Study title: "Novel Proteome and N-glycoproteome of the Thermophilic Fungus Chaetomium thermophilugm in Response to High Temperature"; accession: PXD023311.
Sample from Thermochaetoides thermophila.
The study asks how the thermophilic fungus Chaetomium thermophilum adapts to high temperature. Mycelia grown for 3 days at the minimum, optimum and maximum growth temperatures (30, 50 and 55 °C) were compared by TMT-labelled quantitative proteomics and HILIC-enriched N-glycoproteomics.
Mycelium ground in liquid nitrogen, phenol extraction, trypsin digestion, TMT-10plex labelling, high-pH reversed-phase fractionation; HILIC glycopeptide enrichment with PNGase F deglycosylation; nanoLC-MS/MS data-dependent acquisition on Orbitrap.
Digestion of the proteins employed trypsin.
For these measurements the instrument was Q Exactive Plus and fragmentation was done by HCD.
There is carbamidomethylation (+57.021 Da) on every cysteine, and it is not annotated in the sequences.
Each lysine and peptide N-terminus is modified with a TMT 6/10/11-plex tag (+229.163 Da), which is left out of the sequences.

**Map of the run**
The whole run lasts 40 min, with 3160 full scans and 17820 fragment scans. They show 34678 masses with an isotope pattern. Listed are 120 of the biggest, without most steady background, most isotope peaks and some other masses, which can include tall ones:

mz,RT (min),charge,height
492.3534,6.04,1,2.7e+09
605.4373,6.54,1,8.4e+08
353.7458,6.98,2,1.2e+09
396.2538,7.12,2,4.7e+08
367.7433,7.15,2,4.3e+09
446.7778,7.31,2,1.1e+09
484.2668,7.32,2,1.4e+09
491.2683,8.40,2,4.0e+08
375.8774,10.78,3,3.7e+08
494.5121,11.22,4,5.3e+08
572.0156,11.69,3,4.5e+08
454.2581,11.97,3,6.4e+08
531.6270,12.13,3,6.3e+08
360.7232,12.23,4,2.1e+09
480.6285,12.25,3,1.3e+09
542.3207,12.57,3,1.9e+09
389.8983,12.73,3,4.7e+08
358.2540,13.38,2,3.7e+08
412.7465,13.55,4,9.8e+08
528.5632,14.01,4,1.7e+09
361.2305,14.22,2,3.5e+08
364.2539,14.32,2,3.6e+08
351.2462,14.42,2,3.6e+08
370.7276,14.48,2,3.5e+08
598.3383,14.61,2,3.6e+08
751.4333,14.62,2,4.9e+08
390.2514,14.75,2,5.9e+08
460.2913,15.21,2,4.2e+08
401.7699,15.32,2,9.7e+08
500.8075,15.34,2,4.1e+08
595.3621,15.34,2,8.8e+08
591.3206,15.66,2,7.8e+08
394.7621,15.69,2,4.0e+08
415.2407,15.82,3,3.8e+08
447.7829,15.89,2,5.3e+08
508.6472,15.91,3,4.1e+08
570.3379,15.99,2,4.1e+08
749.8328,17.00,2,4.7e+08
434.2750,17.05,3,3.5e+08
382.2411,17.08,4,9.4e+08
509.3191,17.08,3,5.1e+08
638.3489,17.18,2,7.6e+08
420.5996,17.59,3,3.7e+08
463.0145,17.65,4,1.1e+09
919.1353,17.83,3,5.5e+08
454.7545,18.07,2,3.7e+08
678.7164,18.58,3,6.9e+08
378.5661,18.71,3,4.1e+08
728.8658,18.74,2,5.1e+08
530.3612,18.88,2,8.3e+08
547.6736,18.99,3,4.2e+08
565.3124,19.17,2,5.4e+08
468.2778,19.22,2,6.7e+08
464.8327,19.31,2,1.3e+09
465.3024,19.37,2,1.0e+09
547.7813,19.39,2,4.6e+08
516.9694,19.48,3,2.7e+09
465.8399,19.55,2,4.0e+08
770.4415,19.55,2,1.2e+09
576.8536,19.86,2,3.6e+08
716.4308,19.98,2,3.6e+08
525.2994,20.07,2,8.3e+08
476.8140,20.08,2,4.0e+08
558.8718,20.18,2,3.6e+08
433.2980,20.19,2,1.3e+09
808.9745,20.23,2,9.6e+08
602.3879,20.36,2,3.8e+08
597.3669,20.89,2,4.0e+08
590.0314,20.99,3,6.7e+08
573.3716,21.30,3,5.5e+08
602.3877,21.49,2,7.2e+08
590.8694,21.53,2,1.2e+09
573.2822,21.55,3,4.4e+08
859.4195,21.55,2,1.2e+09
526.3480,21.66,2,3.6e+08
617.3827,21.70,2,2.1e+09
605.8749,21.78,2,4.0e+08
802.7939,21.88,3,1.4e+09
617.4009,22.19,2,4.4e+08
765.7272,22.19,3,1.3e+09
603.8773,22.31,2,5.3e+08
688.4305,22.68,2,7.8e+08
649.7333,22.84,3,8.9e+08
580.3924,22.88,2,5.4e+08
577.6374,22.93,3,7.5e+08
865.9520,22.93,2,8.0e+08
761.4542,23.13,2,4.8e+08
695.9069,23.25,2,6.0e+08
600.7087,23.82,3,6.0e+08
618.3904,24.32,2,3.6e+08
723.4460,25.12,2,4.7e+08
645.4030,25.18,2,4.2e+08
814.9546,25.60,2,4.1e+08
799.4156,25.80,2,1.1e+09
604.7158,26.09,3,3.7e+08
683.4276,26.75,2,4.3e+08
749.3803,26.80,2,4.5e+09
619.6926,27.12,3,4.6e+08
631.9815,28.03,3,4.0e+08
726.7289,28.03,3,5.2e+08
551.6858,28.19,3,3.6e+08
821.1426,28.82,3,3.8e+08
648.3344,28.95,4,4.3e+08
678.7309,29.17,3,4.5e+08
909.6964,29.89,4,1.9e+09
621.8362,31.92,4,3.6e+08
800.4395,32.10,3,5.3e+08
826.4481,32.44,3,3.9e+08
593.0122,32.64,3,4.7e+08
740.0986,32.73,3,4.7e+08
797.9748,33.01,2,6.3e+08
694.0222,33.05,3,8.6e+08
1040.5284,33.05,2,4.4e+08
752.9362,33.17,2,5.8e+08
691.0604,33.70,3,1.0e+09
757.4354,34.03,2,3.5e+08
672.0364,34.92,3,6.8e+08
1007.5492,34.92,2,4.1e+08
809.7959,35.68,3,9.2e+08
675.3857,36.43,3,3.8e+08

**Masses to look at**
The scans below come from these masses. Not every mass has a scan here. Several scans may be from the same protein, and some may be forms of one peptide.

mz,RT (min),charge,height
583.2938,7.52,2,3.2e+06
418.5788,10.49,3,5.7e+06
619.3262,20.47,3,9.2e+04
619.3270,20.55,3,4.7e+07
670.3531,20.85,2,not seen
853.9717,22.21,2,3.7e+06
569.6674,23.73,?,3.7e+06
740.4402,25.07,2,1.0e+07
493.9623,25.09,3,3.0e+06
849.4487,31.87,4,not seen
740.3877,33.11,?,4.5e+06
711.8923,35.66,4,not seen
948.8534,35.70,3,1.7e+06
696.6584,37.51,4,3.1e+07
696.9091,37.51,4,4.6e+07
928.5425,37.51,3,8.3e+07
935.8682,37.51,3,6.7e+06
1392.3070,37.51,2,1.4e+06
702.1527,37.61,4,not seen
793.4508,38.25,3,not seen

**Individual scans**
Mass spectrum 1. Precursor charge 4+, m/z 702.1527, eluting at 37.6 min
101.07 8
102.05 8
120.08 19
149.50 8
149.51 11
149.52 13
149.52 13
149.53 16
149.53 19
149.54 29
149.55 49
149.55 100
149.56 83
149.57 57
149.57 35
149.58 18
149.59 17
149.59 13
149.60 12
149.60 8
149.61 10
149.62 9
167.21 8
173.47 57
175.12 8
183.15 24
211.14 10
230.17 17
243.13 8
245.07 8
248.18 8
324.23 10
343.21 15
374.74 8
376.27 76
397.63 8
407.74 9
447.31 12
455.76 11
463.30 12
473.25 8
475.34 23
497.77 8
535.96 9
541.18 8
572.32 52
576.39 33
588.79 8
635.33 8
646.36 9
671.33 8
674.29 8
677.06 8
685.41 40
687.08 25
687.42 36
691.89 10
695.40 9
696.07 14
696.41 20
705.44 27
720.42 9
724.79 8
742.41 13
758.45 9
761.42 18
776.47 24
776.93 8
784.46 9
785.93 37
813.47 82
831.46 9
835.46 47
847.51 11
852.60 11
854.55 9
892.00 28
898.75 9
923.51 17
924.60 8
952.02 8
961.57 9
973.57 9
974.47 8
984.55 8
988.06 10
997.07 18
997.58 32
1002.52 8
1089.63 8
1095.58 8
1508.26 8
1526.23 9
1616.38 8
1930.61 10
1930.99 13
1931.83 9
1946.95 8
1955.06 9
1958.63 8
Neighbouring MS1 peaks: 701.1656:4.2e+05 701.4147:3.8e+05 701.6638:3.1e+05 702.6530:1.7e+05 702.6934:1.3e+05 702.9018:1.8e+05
Marked peaks:
* 376.27 = y1
* 475.34 = y2
* 576.39 = y3
* 705.44 = y4
* 776.47 = y5
* 847.51 = y6
* 691.89 = y11^2
* 742.41 = y12^2
* 785.93 = y13^2
* 835.46 = y14^2
* 892.00 = y15^2
* 997.07 = y17^2
* 473.25 = b2
* 572.32 = b3
* 685.41 = b4
* 813.47 = b5
* 758.45 = y5-H2O
* 776.93 = y13-H2O^2
* 988.06 = y17-H2O^2
* 324.23 = int. PLL
* 101.07 = Q immonium
* 102.05 = E immonium
* 230.17 = intact tag
* 997.58 = y17^2 13C
Peptide call: ENVLQPLLVSTSAIELAAETVK and a sodium ion in place of a proton (+21.982 Da), position not fixed by the fragments (strong)

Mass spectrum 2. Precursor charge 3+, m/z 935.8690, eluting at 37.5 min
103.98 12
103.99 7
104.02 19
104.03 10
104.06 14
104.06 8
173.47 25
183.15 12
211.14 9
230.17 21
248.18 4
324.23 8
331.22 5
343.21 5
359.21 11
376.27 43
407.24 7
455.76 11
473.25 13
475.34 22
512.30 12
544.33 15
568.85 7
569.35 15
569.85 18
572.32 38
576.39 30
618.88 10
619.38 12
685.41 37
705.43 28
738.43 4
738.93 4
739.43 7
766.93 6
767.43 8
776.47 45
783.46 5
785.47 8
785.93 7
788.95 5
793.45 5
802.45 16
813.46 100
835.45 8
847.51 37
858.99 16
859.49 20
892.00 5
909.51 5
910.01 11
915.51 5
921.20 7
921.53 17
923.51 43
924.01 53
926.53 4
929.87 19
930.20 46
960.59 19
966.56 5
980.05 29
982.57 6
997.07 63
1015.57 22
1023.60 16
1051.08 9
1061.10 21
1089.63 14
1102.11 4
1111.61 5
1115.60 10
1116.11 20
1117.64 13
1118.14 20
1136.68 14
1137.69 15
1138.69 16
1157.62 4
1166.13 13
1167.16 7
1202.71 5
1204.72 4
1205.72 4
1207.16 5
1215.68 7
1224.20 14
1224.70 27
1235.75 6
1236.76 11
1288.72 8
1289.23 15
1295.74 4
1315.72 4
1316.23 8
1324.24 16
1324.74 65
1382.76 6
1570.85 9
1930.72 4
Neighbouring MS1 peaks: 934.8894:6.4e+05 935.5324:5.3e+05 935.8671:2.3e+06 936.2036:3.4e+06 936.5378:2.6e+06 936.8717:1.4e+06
The same neutral mass as scan 1, in a different charge state and at about the same time. The peaks in common include that scan's y3, y4, y5, y6, y13^2, y14^2, y15^2 and y17^2.
Marked peaks:
* 376.27 = y1
* 475.34 = y2
* 576.39 = y3
* 705.43 = y4
* 776.47 = y5
* 847.51 = y6
* 960.59 = y7
* 1111.61 = y8
* 1224.70 = y9
* 1295.74 = y10
* 1382.76 = y11
* 1570.85 = y13
* 785.93 = y13^2
* 835.45 = y14^2
* 892.00 = y15^2
* 997.07 = y17^2
* 1061.10 = y18^2
* 1117.64 = y19^2
* 1224.20 = y21^2
* 359.21 = b1
* 473.25 = b2
* 572.32 = b3
* 685.41 = b4
* 813.46 = b5
* 1023.60 = b7
* 1136.68 = b8
* 1235.75 = b9
* 1215.68 = y21-NH3^2
* 331.22 = a1
* 544.33 = a3
* 785.47 = a5
* 929.87 = p-H2O^3
* 930.20 = p-NH3^3
* 183.15 = int. PL-CO
* 211.14 = int. PL
* 324.23 = int. PLL
* 230.17 = intact tag
* 1118.14 = y19^2 13C
* 1137.69 = b8 13C
* 1138.69 = b8 13C2
Peptide call: ENVLQPLLVSTSAIELAAETVK + a sodium ion in place of a proton (+21.982 Da) (site open) (strong)

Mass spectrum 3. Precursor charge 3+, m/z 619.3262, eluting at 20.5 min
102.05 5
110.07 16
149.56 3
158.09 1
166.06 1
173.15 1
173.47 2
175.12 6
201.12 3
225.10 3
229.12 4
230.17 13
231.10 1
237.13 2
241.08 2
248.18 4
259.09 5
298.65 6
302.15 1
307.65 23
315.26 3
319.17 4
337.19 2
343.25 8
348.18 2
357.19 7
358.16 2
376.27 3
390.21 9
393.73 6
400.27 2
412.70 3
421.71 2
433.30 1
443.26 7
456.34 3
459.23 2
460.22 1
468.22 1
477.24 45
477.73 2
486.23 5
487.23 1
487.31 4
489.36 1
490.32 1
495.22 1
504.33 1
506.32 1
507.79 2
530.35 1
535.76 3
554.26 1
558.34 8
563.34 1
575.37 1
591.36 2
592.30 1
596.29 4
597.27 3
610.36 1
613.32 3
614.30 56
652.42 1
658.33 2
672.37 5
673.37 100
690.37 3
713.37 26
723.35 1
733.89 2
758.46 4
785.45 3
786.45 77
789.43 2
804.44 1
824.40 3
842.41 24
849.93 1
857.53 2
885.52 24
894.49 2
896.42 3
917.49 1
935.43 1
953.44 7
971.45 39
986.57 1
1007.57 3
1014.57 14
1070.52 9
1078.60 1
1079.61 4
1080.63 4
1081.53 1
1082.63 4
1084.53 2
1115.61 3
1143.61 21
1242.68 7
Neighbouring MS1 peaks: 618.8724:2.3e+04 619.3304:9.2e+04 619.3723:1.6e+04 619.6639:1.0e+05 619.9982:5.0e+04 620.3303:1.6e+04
Marked peaks:
* 175.12 = y1
* 319.17 = y3
* 390.21 = y4
* 477.24 = y5
* 614.30 = y6
* 307.65 = y6^2
* 713.37 = y7
* 357.19 = y7^2
* 842.41 = y8
* 421.71 = y8^2
* 971.45 = y9
* 486.23 = y9^2
* 1070.52 = y10
* 535.76 = y10^2
* 592.30 = y11^2
* 343.25 = b1
* 400.27 = b2
* 487.31 = b3
* 558.34 = b4
* 673.37 = b5
* 786.45 = b6
* 885.52 = b7
* 1014.57 = b8
* 1143.61 = b9
* 1242.68 = b10
* 690.37 = b11^2
* 733.89 = b12^2
* 158.09 = y1-NH3
* 302.15 = y3-NH3
* 459.23 = y5-H2O
* 460.22 = y5-NH3
* 596.29 = y6-H2O
* 597.27 = y6-NH3
* 298.65 = y6-H2O^2
* 348.18 = y7-H2O^2
* 824.40 = y8-H2O
* 412.70 = y8-H2O^2
* 953.44 = y9-H2O
* 315.26 = a1
* 530.35 = a4
* 758.46 = a6
* 857.53 = a7
* 986.57 = a8
* 1115.61 = a9
* 613.32 = p-H2O^3
* 201.12 = int. DL-CO
* 225.10 = int. HS
* 229.12 = int. DL
* 231.10 = int. EE-CO
* 237.13 = int. VH
* 241.08 = int. EE-H2O
* 259.09 = int. EE
* 358.16 = int. VEE
* 495.22 = int. EEVH
* 102.05 = E immonium
* 110.07 = H immonium
* 230.17 = intact tag
Peptide call: LGSADLVEEVHSAGSR (very strong)
Probably co-isolated: LYGPEQFR, charge 2, m/z 619.84; its peaks: b2 506.32, b3 563.34, b5 789.43, y7 896.42, b6 917.49

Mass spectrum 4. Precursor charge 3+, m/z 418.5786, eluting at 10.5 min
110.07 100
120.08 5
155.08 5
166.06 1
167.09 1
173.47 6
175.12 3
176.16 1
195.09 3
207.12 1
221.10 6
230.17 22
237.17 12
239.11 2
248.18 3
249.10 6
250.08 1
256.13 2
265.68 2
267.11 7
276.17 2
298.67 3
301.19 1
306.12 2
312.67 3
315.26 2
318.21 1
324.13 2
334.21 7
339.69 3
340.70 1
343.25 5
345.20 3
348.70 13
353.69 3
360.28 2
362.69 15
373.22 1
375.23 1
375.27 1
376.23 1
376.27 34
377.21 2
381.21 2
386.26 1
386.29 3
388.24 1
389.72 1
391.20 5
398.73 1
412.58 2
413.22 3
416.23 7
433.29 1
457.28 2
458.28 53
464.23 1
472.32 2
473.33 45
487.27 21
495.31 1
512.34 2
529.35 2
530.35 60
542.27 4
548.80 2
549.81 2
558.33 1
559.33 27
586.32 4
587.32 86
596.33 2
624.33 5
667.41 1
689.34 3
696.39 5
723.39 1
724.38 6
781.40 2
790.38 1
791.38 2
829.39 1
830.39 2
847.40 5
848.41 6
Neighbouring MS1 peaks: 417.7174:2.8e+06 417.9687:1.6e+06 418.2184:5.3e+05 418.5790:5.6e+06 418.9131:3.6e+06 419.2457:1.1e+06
Marked peaks:
* 376.27 = y1
* 473.33 = y2
* 237.17 = y2^2
* 530.35 = y3
* 265.68 = y3^2
* 667.41 = y4
* 334.21 = y4^2
* 398.73 = y5^2
* 343.25 = b1
* 458.28 = b2
* 587.32 = b3
* 724.38 = b4
* 362.69 = b4^2
* 781.40 = b5
* 391.20 = b5^2
* 512.34 = y3-H2O
* 389.72 = y5-H2O^2
* 353.69 = b4-H2O^2
* 315.26 = a1
* 559.33 = a3
* 696.39 = a4
* 412.58 = p-H2O^3
* 155.08 = int. GP
* 167.09 = int. HG-CO
* 195.09 = int. HG
* 239.11 = int. EH-CO
* 249.10 = int. EH-H2O
* 267.11 = int. EH
* 306.12 = int. EHG-H2O
* 324.13 = int. EHG
* 110.07 = H immonium
* 230.17 = intact tag
Peptide call: LDEHGPK (very strong)
Probably co-isolated: DAAHVPGTFEHTR, charge 4, m/z 417.47; its peaks: y1 175.12, y2 276.17, y3 413.22, b2 416.23, b3 487.27, y4 542.27, b4 624.33, y5 689.34, b5 723.39, y6 790.38, y7 847.40

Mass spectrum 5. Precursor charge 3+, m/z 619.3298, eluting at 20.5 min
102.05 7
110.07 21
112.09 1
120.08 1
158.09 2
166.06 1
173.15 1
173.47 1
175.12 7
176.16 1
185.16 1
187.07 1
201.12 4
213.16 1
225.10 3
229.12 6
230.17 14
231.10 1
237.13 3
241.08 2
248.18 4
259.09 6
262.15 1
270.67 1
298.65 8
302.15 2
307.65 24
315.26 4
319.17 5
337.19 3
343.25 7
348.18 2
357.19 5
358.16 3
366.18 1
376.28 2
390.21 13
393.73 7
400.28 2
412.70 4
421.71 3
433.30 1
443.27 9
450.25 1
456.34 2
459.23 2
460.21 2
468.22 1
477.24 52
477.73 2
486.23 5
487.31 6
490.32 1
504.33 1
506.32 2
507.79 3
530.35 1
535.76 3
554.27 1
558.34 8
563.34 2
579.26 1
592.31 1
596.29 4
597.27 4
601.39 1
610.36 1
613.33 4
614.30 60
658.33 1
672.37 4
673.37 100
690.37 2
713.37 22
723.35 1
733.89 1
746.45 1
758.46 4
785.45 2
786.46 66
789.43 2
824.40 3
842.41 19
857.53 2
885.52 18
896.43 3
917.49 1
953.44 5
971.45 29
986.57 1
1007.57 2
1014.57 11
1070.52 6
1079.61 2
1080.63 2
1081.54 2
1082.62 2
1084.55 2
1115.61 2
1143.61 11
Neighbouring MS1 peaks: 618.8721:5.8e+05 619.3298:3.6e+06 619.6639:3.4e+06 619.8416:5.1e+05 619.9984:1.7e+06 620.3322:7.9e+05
Same precursor as scan 3 and at about the same time. Recurring here: scan 3's y7^2, y8, y8^2, y9, y9^2, y10, y10^2 and y11^2.
Marked peaks:
* 175.12 = y1
* 262.15 = y2
* 319.17 = y3
* 390.21 = y4
* 477.24 = y5
* 614.30 = y6
* 307.65 = y6^2
* 713.37 = y7
* 357.19 = y7^2
* 842.41 = y8
* 421.71 = y8^2
* 971.45 = y9
* 486.23 = y9^2
* 1070.52 = y10
* 535.76 = y10^2
* 592.31 = y11^2
* 343.25 = b1
* 400.28 = b2
* 487.31 = b3
* 558.34 = b4
* 673.37 = b5
* 786.46 = b6
* 885.52 = b7
* 1014.57 = b8
* 1143.61 = b9
* 690.37 = b11^2
* 733.89 = b12^2
* 158.09 = y1-NH3
* 302.15 = y3-NH3
* 459.23 = y5-H2O
* 460.21 = y5-NH3
* 596.29 = y6-H2O
* 597.27 = y6-NH3
* 298.65 = y6-H2O^2
* 348.18 = y7-H2O^2
* 824.40 = y8-H2O
* 412.70 = y8-H2O^2
* 953.44 = y9-H2O
* 315.26 = a1
* 530.35 = a4
* 758.46 = a6
* 857.53 = a7
* 986.57 = a8
* 1115.61 = a9
* 613.33 = p-H2O^3
* 185.16 = int. LV-CO
* 187.07 = int. AD
* 201.12 = int. DL-CO
* 213.16 = int. LV
* 225.10 = int. HS
* 229.12 = int. DL
* 231.10 = int. EE-CO
* 237.13 = int. VH
* 241.08 = int. EE-H2O
* 259.09 = int. EE
* 358.16 = int. VEE
* 366.18 = int. EVH
* 102.05 = E immonium
* 110.07 = H immonium
* 112.09 = R-NH3 immonium
* 230.17 = intact tag
Peptide call: LGSADLVEEVHSAGSR (very strong)
Probably co-isolated: LYGPEQFR, charge 2, m/z 619.84; its peaks: y3 450.25, b2 506.32, b3 563.34, b5 789.43, y7 896.43, b6 917.49

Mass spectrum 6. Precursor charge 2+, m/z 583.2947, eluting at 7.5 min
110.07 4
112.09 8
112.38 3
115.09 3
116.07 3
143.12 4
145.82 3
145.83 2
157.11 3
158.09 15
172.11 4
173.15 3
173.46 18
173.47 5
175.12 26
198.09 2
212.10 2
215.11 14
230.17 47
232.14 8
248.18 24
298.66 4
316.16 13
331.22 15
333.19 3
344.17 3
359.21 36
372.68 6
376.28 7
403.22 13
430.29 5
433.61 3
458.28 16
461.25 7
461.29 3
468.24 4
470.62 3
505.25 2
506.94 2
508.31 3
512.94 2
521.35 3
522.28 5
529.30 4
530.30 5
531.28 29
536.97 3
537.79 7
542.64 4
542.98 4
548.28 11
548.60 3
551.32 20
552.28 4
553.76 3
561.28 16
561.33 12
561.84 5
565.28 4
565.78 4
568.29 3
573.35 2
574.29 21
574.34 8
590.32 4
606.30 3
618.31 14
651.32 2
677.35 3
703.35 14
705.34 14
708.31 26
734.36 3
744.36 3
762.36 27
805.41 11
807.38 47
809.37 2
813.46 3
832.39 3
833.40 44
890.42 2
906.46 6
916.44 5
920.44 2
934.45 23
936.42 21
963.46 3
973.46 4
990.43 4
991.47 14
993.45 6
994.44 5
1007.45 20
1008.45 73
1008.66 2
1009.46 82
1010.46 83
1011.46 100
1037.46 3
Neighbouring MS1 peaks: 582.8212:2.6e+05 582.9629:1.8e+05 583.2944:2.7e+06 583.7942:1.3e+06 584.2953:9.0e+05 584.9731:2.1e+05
Marked peaks:
* 175.12 = y1
* 232.14 = y2
* 333.19 = y3
* 461.25 = y5
* 548.28 = y6
* 708.31 = y7
* 807.38 = y8
* 359.21 = b1
* 458.28 = b2
* 618.31 = b3
* 705.34 = b4
* 762.36 = b5
* 833.40 = b6
* 934.45 = b7
* 991.47 = b8
* 157.11 = y1-H2O
* 158.09 = y1-NH3
* 215.11 = y2-NH3
* 316.16 = y3-NH3
* 744.36 = b5-H2O
* 916.44 = b7-H2O
* 973.46 = b8-H2O
* 331.22 = a1
* 430.29 = a2
* 590.32 = a3
* 677.35 = a4
* 734.36 = a5
* 805.41 = a6
* 906.46 = a7
* 574.29 = p-H2O^2
* 112.09 = R-NH3 immonium
* 230.17 = intact tag
Peptide call: EVCSGATGR (very strong)

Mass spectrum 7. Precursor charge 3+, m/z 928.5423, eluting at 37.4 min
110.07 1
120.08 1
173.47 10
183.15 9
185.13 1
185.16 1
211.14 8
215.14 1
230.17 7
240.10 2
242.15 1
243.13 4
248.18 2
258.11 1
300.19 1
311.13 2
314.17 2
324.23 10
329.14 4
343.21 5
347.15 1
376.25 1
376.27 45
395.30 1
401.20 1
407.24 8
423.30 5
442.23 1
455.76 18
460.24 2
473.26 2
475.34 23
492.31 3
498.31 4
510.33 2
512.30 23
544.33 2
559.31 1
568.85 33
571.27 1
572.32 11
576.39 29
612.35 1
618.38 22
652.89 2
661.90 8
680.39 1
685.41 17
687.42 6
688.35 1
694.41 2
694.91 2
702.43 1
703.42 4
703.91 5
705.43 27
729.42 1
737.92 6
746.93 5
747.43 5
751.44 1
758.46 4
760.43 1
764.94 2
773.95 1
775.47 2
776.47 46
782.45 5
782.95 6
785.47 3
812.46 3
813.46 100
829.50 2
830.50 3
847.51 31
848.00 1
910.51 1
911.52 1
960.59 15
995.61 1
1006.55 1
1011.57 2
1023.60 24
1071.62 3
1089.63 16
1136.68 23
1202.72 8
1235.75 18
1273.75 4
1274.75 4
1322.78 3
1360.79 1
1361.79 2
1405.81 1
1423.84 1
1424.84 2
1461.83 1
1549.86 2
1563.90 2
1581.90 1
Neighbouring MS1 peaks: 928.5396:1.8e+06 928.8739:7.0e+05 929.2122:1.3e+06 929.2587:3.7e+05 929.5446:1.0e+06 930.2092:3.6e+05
Compared with scan 1, the neutral mass is about 21.98 Da lighter. The peaks in common include that scan's b4, b5, y1, y2, y3, y4, y5 and y6.
Marked peaks:
* 376.27 = y1
* 475.34 = y2
* 576.39 = y3
* 705.43 = y4
* 776.47 = y5
* 847.51 = y6
* 960.59 = y7
* 1089.63 = y8
* 1202.72 = y9
* 1273.75 = y10
* 1360.79 = y11
* 1461.83 = y12
* 473.26 = b2
* 572.32 = b3
* 685.41 = b4
* 813.46 = b5
* 910.51 = b6
* 1023.60 = b7
* 1136.68 = b8
* 1235.75 = b9
* 1322.78 = b10
* 1423.84 = b11
* 1581.90 = b13
* 687.42 = y4-H2O
* 758.46 = y5-H2O
* 829.50 = y6-H2O
* 1071.62 = y8-H2O
* 1405.81 = b11-H2O
* 1563.90 = b13-H2O
* 544.33 = a3
* 785.47 = a5
* 995.61 = a7
* 183.15 = int. PL-CO
* 185.13 = int. AI
* 211.14 = int. PL
* 215.14 = int. IE-CO
* 242.15 = int. LQ
* 243.13 = int. IE
* 300.19 = int. LVS
* 314.17 = int. AIE
* 324.23 = int. PLL
* 347.15 = int. STSA
* 401.20 = int. SAIE
* 423.30 = int. PLLV
* 510.33 = int. PLLVS
* 230.17 = intact tag
* 911.52 = b6 13C
* 1274.75 = y10 13C
* 1424.84 = b11 13C
Peptide call: ENVLQPLLVSTSAIELAAETVK (very strong)

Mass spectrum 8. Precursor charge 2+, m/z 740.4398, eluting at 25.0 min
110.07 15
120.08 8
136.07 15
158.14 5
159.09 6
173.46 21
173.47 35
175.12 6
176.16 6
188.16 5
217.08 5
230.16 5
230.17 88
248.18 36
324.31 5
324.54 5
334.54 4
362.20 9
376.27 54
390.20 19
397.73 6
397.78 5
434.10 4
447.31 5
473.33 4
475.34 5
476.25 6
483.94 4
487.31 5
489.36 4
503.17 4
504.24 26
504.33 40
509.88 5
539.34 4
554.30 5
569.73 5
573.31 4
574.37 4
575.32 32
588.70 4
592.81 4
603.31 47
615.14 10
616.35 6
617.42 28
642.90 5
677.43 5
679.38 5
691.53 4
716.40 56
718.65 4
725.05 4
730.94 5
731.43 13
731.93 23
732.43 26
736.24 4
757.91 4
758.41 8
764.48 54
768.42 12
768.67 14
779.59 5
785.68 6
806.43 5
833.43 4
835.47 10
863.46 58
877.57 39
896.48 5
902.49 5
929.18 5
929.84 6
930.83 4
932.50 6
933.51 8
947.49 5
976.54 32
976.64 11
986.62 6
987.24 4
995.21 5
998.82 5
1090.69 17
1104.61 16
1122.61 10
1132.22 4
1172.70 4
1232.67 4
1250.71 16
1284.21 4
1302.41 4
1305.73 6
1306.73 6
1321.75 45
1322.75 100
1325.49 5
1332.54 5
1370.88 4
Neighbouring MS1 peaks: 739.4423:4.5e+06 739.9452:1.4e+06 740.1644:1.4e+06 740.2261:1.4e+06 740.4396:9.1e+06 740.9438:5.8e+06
Marked peaks:
* 376.27 = y1
* 504.33 = y2
* 617.42 = y3
* 764.48 = y4
* 877.57 = y5
* 976.64 = y6
* 1090.69 = y7
* 390.20 = b1
* 504.24 = b2
* 603.31 = b3
* 716.40 = b4
* 863.46 = b5
* 976.54 = b6
* 1104.61 = b7
* 487.31 = y2-NH3
* 362.20 = a1
* 476.25 = a2
* 575.32 = a3
* 835.47 = a5
* 731.43 = p-H2O^2
* 731.93 = p-NH3^2
* 120.08 = F immonium
* 230.17 = intact tag
Peptide call: CNVLFIQK (very strong)

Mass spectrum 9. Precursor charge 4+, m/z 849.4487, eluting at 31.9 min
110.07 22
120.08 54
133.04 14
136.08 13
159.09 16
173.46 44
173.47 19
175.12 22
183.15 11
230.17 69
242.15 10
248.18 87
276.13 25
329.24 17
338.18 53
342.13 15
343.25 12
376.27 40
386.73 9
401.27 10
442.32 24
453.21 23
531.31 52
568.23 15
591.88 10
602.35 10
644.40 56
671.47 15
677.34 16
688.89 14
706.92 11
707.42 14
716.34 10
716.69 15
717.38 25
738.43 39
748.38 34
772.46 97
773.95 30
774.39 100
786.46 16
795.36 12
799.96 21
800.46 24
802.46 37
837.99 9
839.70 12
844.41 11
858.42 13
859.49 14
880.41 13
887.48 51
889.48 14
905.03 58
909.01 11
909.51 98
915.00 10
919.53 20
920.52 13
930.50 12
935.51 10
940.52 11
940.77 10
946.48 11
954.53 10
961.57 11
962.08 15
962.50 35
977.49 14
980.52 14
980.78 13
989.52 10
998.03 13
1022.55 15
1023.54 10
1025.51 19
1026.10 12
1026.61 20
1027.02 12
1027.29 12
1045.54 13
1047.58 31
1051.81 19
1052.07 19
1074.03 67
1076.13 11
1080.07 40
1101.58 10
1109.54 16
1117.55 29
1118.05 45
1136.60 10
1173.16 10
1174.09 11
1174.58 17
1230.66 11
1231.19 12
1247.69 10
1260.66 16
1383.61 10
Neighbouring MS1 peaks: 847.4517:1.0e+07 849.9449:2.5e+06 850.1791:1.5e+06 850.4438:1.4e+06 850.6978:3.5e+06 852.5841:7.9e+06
Marked peaks:
* 175.12 = y1
* 338.18 = y2
* 453.21 = y3
* 568.23 = y4
* 795.36 = y6
* 1383.61 = y11
* 1025.51 = y15^2
* 1074.03 = y16^2
* 1117.55 = y17^2
* 1174.09 = y18^2
* 343.25 = b1
* 531.31 = b3
* 644.40 = b4
* 772.46 = b5
* 919.53 = b6
* 1047.58 = b7
* 1247.69 = b9
* 1230.66 = b9-NH3
* 120.08 = F immonium
* 136.08 = Y immonium
* 230.17 = intact tag
* 1118.05 = y17^2 13C
* 1174.58 = y18^2 13C
Peptide call: IGMIQFQLSPPKPDMENTIQVN[+0.9840]DYR with an M+1 precursor (strong)

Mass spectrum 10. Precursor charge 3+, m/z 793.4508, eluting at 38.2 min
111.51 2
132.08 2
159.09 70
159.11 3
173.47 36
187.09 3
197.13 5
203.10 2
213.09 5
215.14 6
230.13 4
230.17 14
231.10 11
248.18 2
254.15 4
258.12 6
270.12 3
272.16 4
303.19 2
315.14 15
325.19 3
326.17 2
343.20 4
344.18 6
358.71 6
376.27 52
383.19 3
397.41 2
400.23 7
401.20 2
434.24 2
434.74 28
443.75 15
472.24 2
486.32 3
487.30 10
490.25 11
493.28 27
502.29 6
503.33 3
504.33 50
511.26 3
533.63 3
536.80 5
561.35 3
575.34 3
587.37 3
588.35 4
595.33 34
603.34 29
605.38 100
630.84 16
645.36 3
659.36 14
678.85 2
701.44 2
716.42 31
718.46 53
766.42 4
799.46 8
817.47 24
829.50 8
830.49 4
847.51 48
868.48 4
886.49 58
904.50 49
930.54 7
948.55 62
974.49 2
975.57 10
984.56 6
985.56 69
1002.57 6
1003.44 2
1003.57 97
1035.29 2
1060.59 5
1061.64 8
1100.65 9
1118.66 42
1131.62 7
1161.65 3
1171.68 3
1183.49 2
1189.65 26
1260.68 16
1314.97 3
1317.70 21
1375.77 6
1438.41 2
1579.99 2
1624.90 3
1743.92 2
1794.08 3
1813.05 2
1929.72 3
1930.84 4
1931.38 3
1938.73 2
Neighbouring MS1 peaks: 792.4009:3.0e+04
Marked peaks:
* 376.27 = y1
* 504.33 = y2
* 605.38 = y3
* 303.19 = y3^2
* 718.46 = y4
* 847.51 = y5
* 948.55 = y6
* 1061.64 = y7
* 1118.66 = y8
* 1375.77 = y10
* 490.25 = b2
* 603.34 = b3
* 716.42 = b4
* 817.47 = b5
* 904.50 = b6
* 1003.57 = b7
* 1189.65 = b8
* 1260.68 = b9
* 1317.70 = b10
* 486.32 = y2-H2O
* 487.30 = y2-NH3
* 587.37 = y3-H2O
* 588.35 = y3-NH3
* 701.44 = y4-NH3
* 829.50 = y5-H2O
* 930.54 = y6-H2O
* 1100.65 = y8-H2O
* 1171.68 = y9-H2O
* 472.24 = b2-H2O
* 799.46 = b5-H2O
* 886.49 = b6-H2O
* 985.56 = b7-H2O
* 575.34 = a3
* 975.57 = a7
* 1161.65 = a8
* 197.13 = int. LT-H2O
* 203.10 = int. TE-CO
* 213.09 = int. TE-H2O
* 215.14 = int. LT
* 230.13 = int. WA-CO
* 231.10 = int. TE
* 254.15 = int. GLT-H2O
* 258.12 = int. WA
* 272.16 = int. GLT
* 315.14 = int. WAG
* 325.19 = int. LTQ-H2O
* 326.17 = int. LTE-H2O
* 343.20 = int. LTQ
* 344.18 = int. LTE
* 401.20 = int. GLTE
* 159.09 = W immonium
* 230.17 = intact tag
Peptide call: EMILTSVWAGLTELTQK (very strong)

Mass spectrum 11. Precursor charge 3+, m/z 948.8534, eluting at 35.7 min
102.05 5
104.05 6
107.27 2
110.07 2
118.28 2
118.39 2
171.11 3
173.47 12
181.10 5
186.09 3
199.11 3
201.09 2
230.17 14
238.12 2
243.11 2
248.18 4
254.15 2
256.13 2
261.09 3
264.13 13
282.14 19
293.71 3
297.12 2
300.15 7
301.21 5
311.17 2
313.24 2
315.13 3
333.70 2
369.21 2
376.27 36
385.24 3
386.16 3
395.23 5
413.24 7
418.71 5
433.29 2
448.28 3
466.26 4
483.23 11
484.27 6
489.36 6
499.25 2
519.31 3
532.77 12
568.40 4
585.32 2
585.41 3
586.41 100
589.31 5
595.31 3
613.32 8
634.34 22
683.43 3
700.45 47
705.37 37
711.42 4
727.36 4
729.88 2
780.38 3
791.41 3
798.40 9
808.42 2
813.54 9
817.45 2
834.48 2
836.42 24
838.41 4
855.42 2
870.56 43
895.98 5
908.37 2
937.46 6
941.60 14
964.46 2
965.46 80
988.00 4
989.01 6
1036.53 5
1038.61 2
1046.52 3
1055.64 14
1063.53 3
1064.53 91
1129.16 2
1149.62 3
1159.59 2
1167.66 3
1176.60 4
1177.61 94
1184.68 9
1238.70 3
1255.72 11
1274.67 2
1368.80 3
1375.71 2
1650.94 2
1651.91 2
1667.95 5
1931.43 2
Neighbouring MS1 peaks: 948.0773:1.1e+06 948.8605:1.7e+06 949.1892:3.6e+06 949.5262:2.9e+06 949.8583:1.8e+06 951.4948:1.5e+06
Marked peaks:
* 376.27 = y1
* 489.36 = y2
* 586.41 = y3
* 293.71 = y3^2
* 700.45 = y4
* 813.54 = y5
* 870.56 = y6
* 941.60 = y7
* 1055.64 = y8
* 1184.68 = y9
* 1255.72 = y10
* 1368.80 = y11
* 1667.95 = y14
* 834.48 = y14^2
* 301.21 = b1
* 448.28 = b2
* 519.31 = b3
* 634.34 = b4
* 705.37 = b5
* 836.42 = b6
* 965.46 = b7
* 1064.53 = b8
* 1177.61 = b9
* 1274.67 = b10
* 1375.71 = b11
* 568.40 = y3-H2O
* 683.43 = y4-NH3
* 1038.61 = y8-NH3
* 1167.66 = y9-NH3
* 1238.70 = y10-NH3
* 1650.94 = y14-NH3
* 1046.52 = b8-H2O
* 1159.59 = b9-H2O
* 808.42 = a6
* 937.46 = a7
* 1036.53 = a8
* 1149.62 = a9
* 171.11 = int. GL
* 181.10 = int. PT-H2O
* 186.09 = int. NA
* 199.11 = int. PT
* 201.09 = int. AE
* 243.11 = int. NAG
* 261.09 = int. ME
* 282.14 = int. PTT-H2O
* 297.12 = int. AEN-H2O
* 300.15 = int. PTT
* 315.13 = int. AEN
* 386.16 = int. AENA
* 413.24 = int. IPTT
* 484.27 = int. PTTLA
* 613.32 = int. PTTLAE
* 102.05 = E immonium
* 104.05 = M immonium
* 230.17 = intact tag
Peptide call: AFADAMEVIPTTLAENAGLNPIK (very strong)

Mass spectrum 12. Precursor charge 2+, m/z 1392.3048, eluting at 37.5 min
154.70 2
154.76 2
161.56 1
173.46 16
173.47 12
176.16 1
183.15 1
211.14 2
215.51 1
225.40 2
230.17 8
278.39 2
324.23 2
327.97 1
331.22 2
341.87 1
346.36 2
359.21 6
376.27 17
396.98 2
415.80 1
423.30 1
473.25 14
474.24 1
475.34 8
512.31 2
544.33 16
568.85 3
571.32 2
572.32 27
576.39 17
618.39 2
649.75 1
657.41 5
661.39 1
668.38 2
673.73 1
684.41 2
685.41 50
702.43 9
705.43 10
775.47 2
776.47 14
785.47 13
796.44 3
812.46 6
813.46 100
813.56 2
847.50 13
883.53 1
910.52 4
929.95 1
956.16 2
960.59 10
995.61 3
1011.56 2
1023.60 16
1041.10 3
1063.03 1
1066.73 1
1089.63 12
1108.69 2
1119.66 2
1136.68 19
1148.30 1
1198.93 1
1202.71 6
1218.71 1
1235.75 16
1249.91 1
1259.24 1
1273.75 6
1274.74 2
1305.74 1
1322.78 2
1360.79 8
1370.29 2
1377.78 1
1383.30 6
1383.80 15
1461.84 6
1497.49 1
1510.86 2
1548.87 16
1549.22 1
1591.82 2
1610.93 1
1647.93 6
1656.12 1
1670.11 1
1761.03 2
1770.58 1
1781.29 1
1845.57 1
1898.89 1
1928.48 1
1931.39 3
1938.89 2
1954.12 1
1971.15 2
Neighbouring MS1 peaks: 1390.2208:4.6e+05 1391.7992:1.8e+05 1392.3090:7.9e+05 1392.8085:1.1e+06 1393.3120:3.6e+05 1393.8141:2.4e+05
Same neutral mass as scan 7, in a different charge state and at about the same time. Shared peaks include that scan's y5, y6, y7, y8, y9, y10, y11 and y12.
Marked peaks:
* 376.27 = y1
* 475.34 = y2
* 576.39 = y3
* 705.43 = y4
* 776.47 = y5
* 847.50 = y6
* 960.59 = y7
* 1089.63 = y8
* 1202.71 = y9
* 1273.75 = y10
* 1360.79 = y11
* 1461.84 = y12
* 1548.87 = y13
* 1647.93 = y14
* 1761.03 = y15
* 1971.15 = y17
* 359.21 = b1
* 473.25 = b2
* 572.32 = b3
* 685.41 = b4
* 813.46 = b5
* 910.52 = b6
* 1023.60 = b7
* 1136.68 = b8
* 1235.75 = b9
* 1322.78 = b10
* 1510.86 = b12
* 1954.12 = y17-NH3
* 1041.10 = y18-H2O^2
* 668.38 = b4-NH3
* 796.44 = b5-NH3
* 1119.66 = b8-NH3
* 331.22 = a1
* 544.33 = a3
* 657.41 = a4
* 785.47 = a5
* 995.61 = a7
* 1108.69 = a8
* 1383.30 = p-H2O^2
* 1383.80 = p-NH3^2
* 183.15 = int. PL-CO
* 211.14 = int. PL
* 324.23 = int. PLL
* 423.30 = int. PLLV
* 230.17 = intact tag
Peptide call: ENVLQPLLVSTSAIELAAETVK (very strong)

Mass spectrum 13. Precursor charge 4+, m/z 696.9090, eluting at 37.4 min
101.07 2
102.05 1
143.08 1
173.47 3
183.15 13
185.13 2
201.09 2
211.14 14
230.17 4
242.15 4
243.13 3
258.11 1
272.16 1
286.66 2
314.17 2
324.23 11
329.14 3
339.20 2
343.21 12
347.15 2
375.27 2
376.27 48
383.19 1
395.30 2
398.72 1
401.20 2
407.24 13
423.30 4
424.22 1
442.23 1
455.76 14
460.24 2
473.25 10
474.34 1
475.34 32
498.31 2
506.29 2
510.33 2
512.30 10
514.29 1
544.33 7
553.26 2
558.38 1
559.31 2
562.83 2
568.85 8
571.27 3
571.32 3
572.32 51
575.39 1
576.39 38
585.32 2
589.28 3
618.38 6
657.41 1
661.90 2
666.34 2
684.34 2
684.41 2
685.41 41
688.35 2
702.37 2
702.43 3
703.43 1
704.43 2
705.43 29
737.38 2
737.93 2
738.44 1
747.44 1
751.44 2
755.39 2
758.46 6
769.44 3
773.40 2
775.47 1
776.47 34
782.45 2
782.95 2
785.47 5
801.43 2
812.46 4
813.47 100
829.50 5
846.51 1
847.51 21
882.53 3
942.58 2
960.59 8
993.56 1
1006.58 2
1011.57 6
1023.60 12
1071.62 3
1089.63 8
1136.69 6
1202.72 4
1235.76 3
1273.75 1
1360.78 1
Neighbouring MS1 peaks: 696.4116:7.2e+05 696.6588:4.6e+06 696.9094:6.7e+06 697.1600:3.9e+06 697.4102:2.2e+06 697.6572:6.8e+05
Marked peaks:
* 376.27 = y1
* 475.34 = y2
* 576.39 = y3
* 705.43 = y4
* 776.47 = y5
* 847.51 = y6
* 960.59 = y7
* 1089.63 = y8
* 1202.72 = y9
* 1273.75 = y10
* 1360.78 = y11
* 473.25 = b2
* 572.32 = b3
* 685.41 = b4
* 813.47 = b5
* 1023.60 = b7
* 1136.69 = b8
* 1235.76 = b9
* 558.38 = y3-H2O
* 758.46 = y5-H2O
* 829.50 = y6-H2O
* 942.58 = y7-H2O
* 1071.62 = y8-H2O
* 1006.58 = b7-NH3
* 544.33 = a3
* 657.41 = a4
* 785.47 = a5
* 143.08 = int. AA
* 183.15 = int. PL-CO
* 185.13 = int. AI
* 201.09 = int. AE
* 211.14 = int. PL
* 242.15 = int. LQ
* 243.13 = int. IE
* 272.16 = int. SAI
* 314.17 = int. AIE
* 324.23 = int. PLL
* 339.20 = int. LQP
* 347.15 = int. STSA
* 401.20 = int. SAIE
* 423.30 = int. PLLV
* 510.33 = int. PLLVS
* 101.07 = Q immonium
* 102.05 = E immonium
* 230.17 = intact tag
Peptide call: ENVLQPLLVSTSAIELAAETVK with an M+1 precursor (very strong)

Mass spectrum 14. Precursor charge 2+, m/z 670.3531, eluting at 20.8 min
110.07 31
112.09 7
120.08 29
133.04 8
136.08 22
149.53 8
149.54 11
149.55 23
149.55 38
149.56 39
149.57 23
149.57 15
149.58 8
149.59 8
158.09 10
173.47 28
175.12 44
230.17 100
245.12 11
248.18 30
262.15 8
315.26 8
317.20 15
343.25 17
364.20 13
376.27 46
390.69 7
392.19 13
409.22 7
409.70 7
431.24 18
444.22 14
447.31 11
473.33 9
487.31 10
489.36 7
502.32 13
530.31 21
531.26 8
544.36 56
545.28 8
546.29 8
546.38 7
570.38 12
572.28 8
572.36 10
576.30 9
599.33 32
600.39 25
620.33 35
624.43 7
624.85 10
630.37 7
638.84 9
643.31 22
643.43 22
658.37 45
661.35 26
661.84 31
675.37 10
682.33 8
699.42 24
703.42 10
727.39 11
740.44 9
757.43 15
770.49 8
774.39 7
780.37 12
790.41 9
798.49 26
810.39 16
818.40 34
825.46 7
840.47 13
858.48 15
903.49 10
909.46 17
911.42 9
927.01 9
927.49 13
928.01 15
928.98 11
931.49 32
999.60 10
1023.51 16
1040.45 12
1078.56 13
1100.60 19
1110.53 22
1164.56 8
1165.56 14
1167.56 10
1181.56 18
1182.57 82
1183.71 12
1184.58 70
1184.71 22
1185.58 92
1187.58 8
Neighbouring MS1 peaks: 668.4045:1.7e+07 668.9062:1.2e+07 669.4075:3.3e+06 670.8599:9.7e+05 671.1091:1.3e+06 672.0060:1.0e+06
Marked peaks:
* 175.12 = y1
* 262.15 = y2
* 409.22 = y3
* 682.33 = y5
* 810.39 = y6
* 909.46 = y7
* 1023.51 = y8
* 317.20 = b1
* 431.24 = b2
* 530.31 = b3
* 658.37 = b4
* 818.40 = b5
* 931.49 = b6
* 1078.56 = b7
* 158.09 = y1-NH3
* 245.12 = y2-NH3
* 392.19 = y3-NH3
* 502.32 = a3
* 790.41 = a5
* 903.49 = a6
* 661.35 = p-H2O^2
* 661.84 = p-NH3^2
* 112.09 = R-NH3 immonium
* 120.08 = F immonium
* 133.04 = C(cam) immonium
* 230.17 = intact tag
Peptide call: SNVQCLFSR (very strong)

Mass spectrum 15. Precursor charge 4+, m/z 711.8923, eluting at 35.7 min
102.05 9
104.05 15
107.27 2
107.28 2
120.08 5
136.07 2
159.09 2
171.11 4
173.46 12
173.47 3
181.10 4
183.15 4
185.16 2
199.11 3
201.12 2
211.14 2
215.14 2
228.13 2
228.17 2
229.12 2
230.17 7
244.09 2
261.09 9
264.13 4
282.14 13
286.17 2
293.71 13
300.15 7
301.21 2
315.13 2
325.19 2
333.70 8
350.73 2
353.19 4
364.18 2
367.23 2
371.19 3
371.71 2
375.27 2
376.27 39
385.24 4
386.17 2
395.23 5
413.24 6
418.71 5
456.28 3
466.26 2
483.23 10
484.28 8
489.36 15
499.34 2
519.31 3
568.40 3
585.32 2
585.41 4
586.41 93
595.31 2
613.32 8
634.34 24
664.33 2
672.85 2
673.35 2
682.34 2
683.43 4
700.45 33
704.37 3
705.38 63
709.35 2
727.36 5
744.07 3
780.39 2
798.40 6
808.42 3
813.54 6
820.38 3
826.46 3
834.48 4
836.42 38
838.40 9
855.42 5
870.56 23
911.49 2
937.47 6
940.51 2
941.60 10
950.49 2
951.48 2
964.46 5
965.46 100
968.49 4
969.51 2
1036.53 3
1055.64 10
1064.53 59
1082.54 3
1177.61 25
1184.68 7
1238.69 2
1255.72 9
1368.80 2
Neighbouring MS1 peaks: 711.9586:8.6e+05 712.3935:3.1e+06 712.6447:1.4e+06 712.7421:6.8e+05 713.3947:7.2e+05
The same neutral mass as scan 11, at another charge and at about the same time. Recurring here: that scan's y5, y6, y7, y8, y9, y10, y11 and y14^2.
Marked peaks:
* 376.27 = y1
* 489.36 = y2
* 586.41 = y3
* 293.71 = y3^2
* 700.45 = y4
* 350.73 = y4^2
* 813.54 = y5
* 870.56 = y6
* 941.60 = y7
* 1055.64 = y8
* 1184.68 = y9
* 1255.72 = y10
* 1368.80 = y11
* 834.48 = y14^2
* 301.21 = b1
* 519.31 = b3
* 634.34 = b4
* 705.38 = b5
* 836.42 = b6
* 965.46 = b7
* 1064.53 = b8
* 1177.61 = b9
* 568.40 = y3-H2O
* 683.43 = y4-NH3
* 1238.69 = y10-NH3
* 808.42 = a6
* 937.47 = a7
* 1036.53 = a8
* 171.11 = int. GL
* 181.10 = int. PT-H2O
* 183.15 = int. IP-CO
* 199.11 = int. PT
* 201.12 = int. EV-CO
* 211.14 = int. IP
* 215.14 = int. TL
* 228.13 = int. LN
* 229.12 = int. EV
* 244.09 = int. EN
* 261.09 = int. ME
* 282.14 = int. PTT-H2O
* 286.17 = int. TLA
* 300.15 = int. PTT
* 315.13 = int. AEN
* 325.19 = int. LNP
* 386.17 = int. AENA
* 413.24 = int. IPTT
* 484.28 = int. PTTLA
* 613.32 = int. PTTLAE
* 102.05 = E immonium
* 104.05 = M immonium
* 120.08 = F immonium
* 230.17 = intact tag
Peptide call: AFADAMEVIPTTLAENAGLNPIK (very strong)

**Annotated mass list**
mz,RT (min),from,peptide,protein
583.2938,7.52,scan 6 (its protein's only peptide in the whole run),EVCSGATGR,FAD dependent oxidoreductase domain-containing protein (G0SDC2) (rests on one peptide)
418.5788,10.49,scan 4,LDEHGPK,Glycogen debranching enzyme (G0SC60)
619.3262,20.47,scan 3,LGSADLVEEVHSAGSR,T-complex protein 1 subunit delta (G0SBR0)
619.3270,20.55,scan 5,LGSADLVEEVHSAGSR,T-complex protein 1 subunit delta (G0SBR0)
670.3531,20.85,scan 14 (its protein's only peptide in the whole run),SNVQCLFSR,Putative RNA polymerase II transcription factor (G0SAR0) (rests on one peptide)
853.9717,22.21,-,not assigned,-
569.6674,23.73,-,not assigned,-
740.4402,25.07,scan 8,CNVLFIQK,T-complex protein 1 subunit delta (G0SBR0)
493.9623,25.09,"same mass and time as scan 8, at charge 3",CNVLFIQK,T-complex protein 1 subunit delta (G0SBR0)
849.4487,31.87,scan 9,IGMIQFQLSPPKPDMENTIQVN[+0.9840]DYR with an M+1 precursor,T-complex protein 1 subunit delta (G0SBR0)
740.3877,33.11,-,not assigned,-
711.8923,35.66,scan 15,AFADAMEVIPTTLAENAGLNPIK,T-complex protein 1 subunit delta (G0SBR0)
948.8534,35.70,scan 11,AFADAMEVIPTTLAENAGLNPIK,T-complex protein 1 subunit delta (G0SBR0)
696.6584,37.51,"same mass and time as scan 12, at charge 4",ENVLQPLLVSTSAIELAAETVK,T-complex protein 1 subunit delta (G0SBR0)
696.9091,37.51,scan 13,ENVLQPLLVSTSAIELAAETVK with an M+1 precursor,T-complex protein 1 subunit delta (G0SBR0)
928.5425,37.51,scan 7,ENVLQPLLVSTSAIELAAETVK,T-complex protein 1 subunit delta (G0SBR0)
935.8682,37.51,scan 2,ENVLQPLLVSTSAIELAAETVK + a sodium ion in place of a proton (+21.982 Da) (site open),T-complex protein 1 subunit delta (G0SBR0)
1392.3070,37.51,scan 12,ENVLQPLLVSTSAIELAAETVK,T-complex protein 1 subunit delta (G0SBR0)
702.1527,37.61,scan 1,ENVLQPLLVSTSAIELAAETVK + a sodium ion in place of a proton (+21.982 Da) (site open),T-complex protein 1 subunit delta (G0SBR0)
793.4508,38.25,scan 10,EMILTSVWAGLTELTQK,Glycogen debranching enzyme (G0SC60)

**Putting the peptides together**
- Scans 1, 2, 3, 5, 7, 8, 9, 11, 12, 13 and 15: 5 peptides of T-complex protein 1 subunit delta (CTHT_0054460, G0SBR0, Chaetomium thermophilum). These scans cover residues 264-288, 313-320, 374-389, 470-492 and 524-545 of its 557 residues.
- Scans 4 and 10: 2 peptides of Glycogen debranching enzyme (CTHT_0056040, G0SC60, Chaetomium thermophilum). These scans cover residues 447-453 and 1506-1522 of its 1567 residues.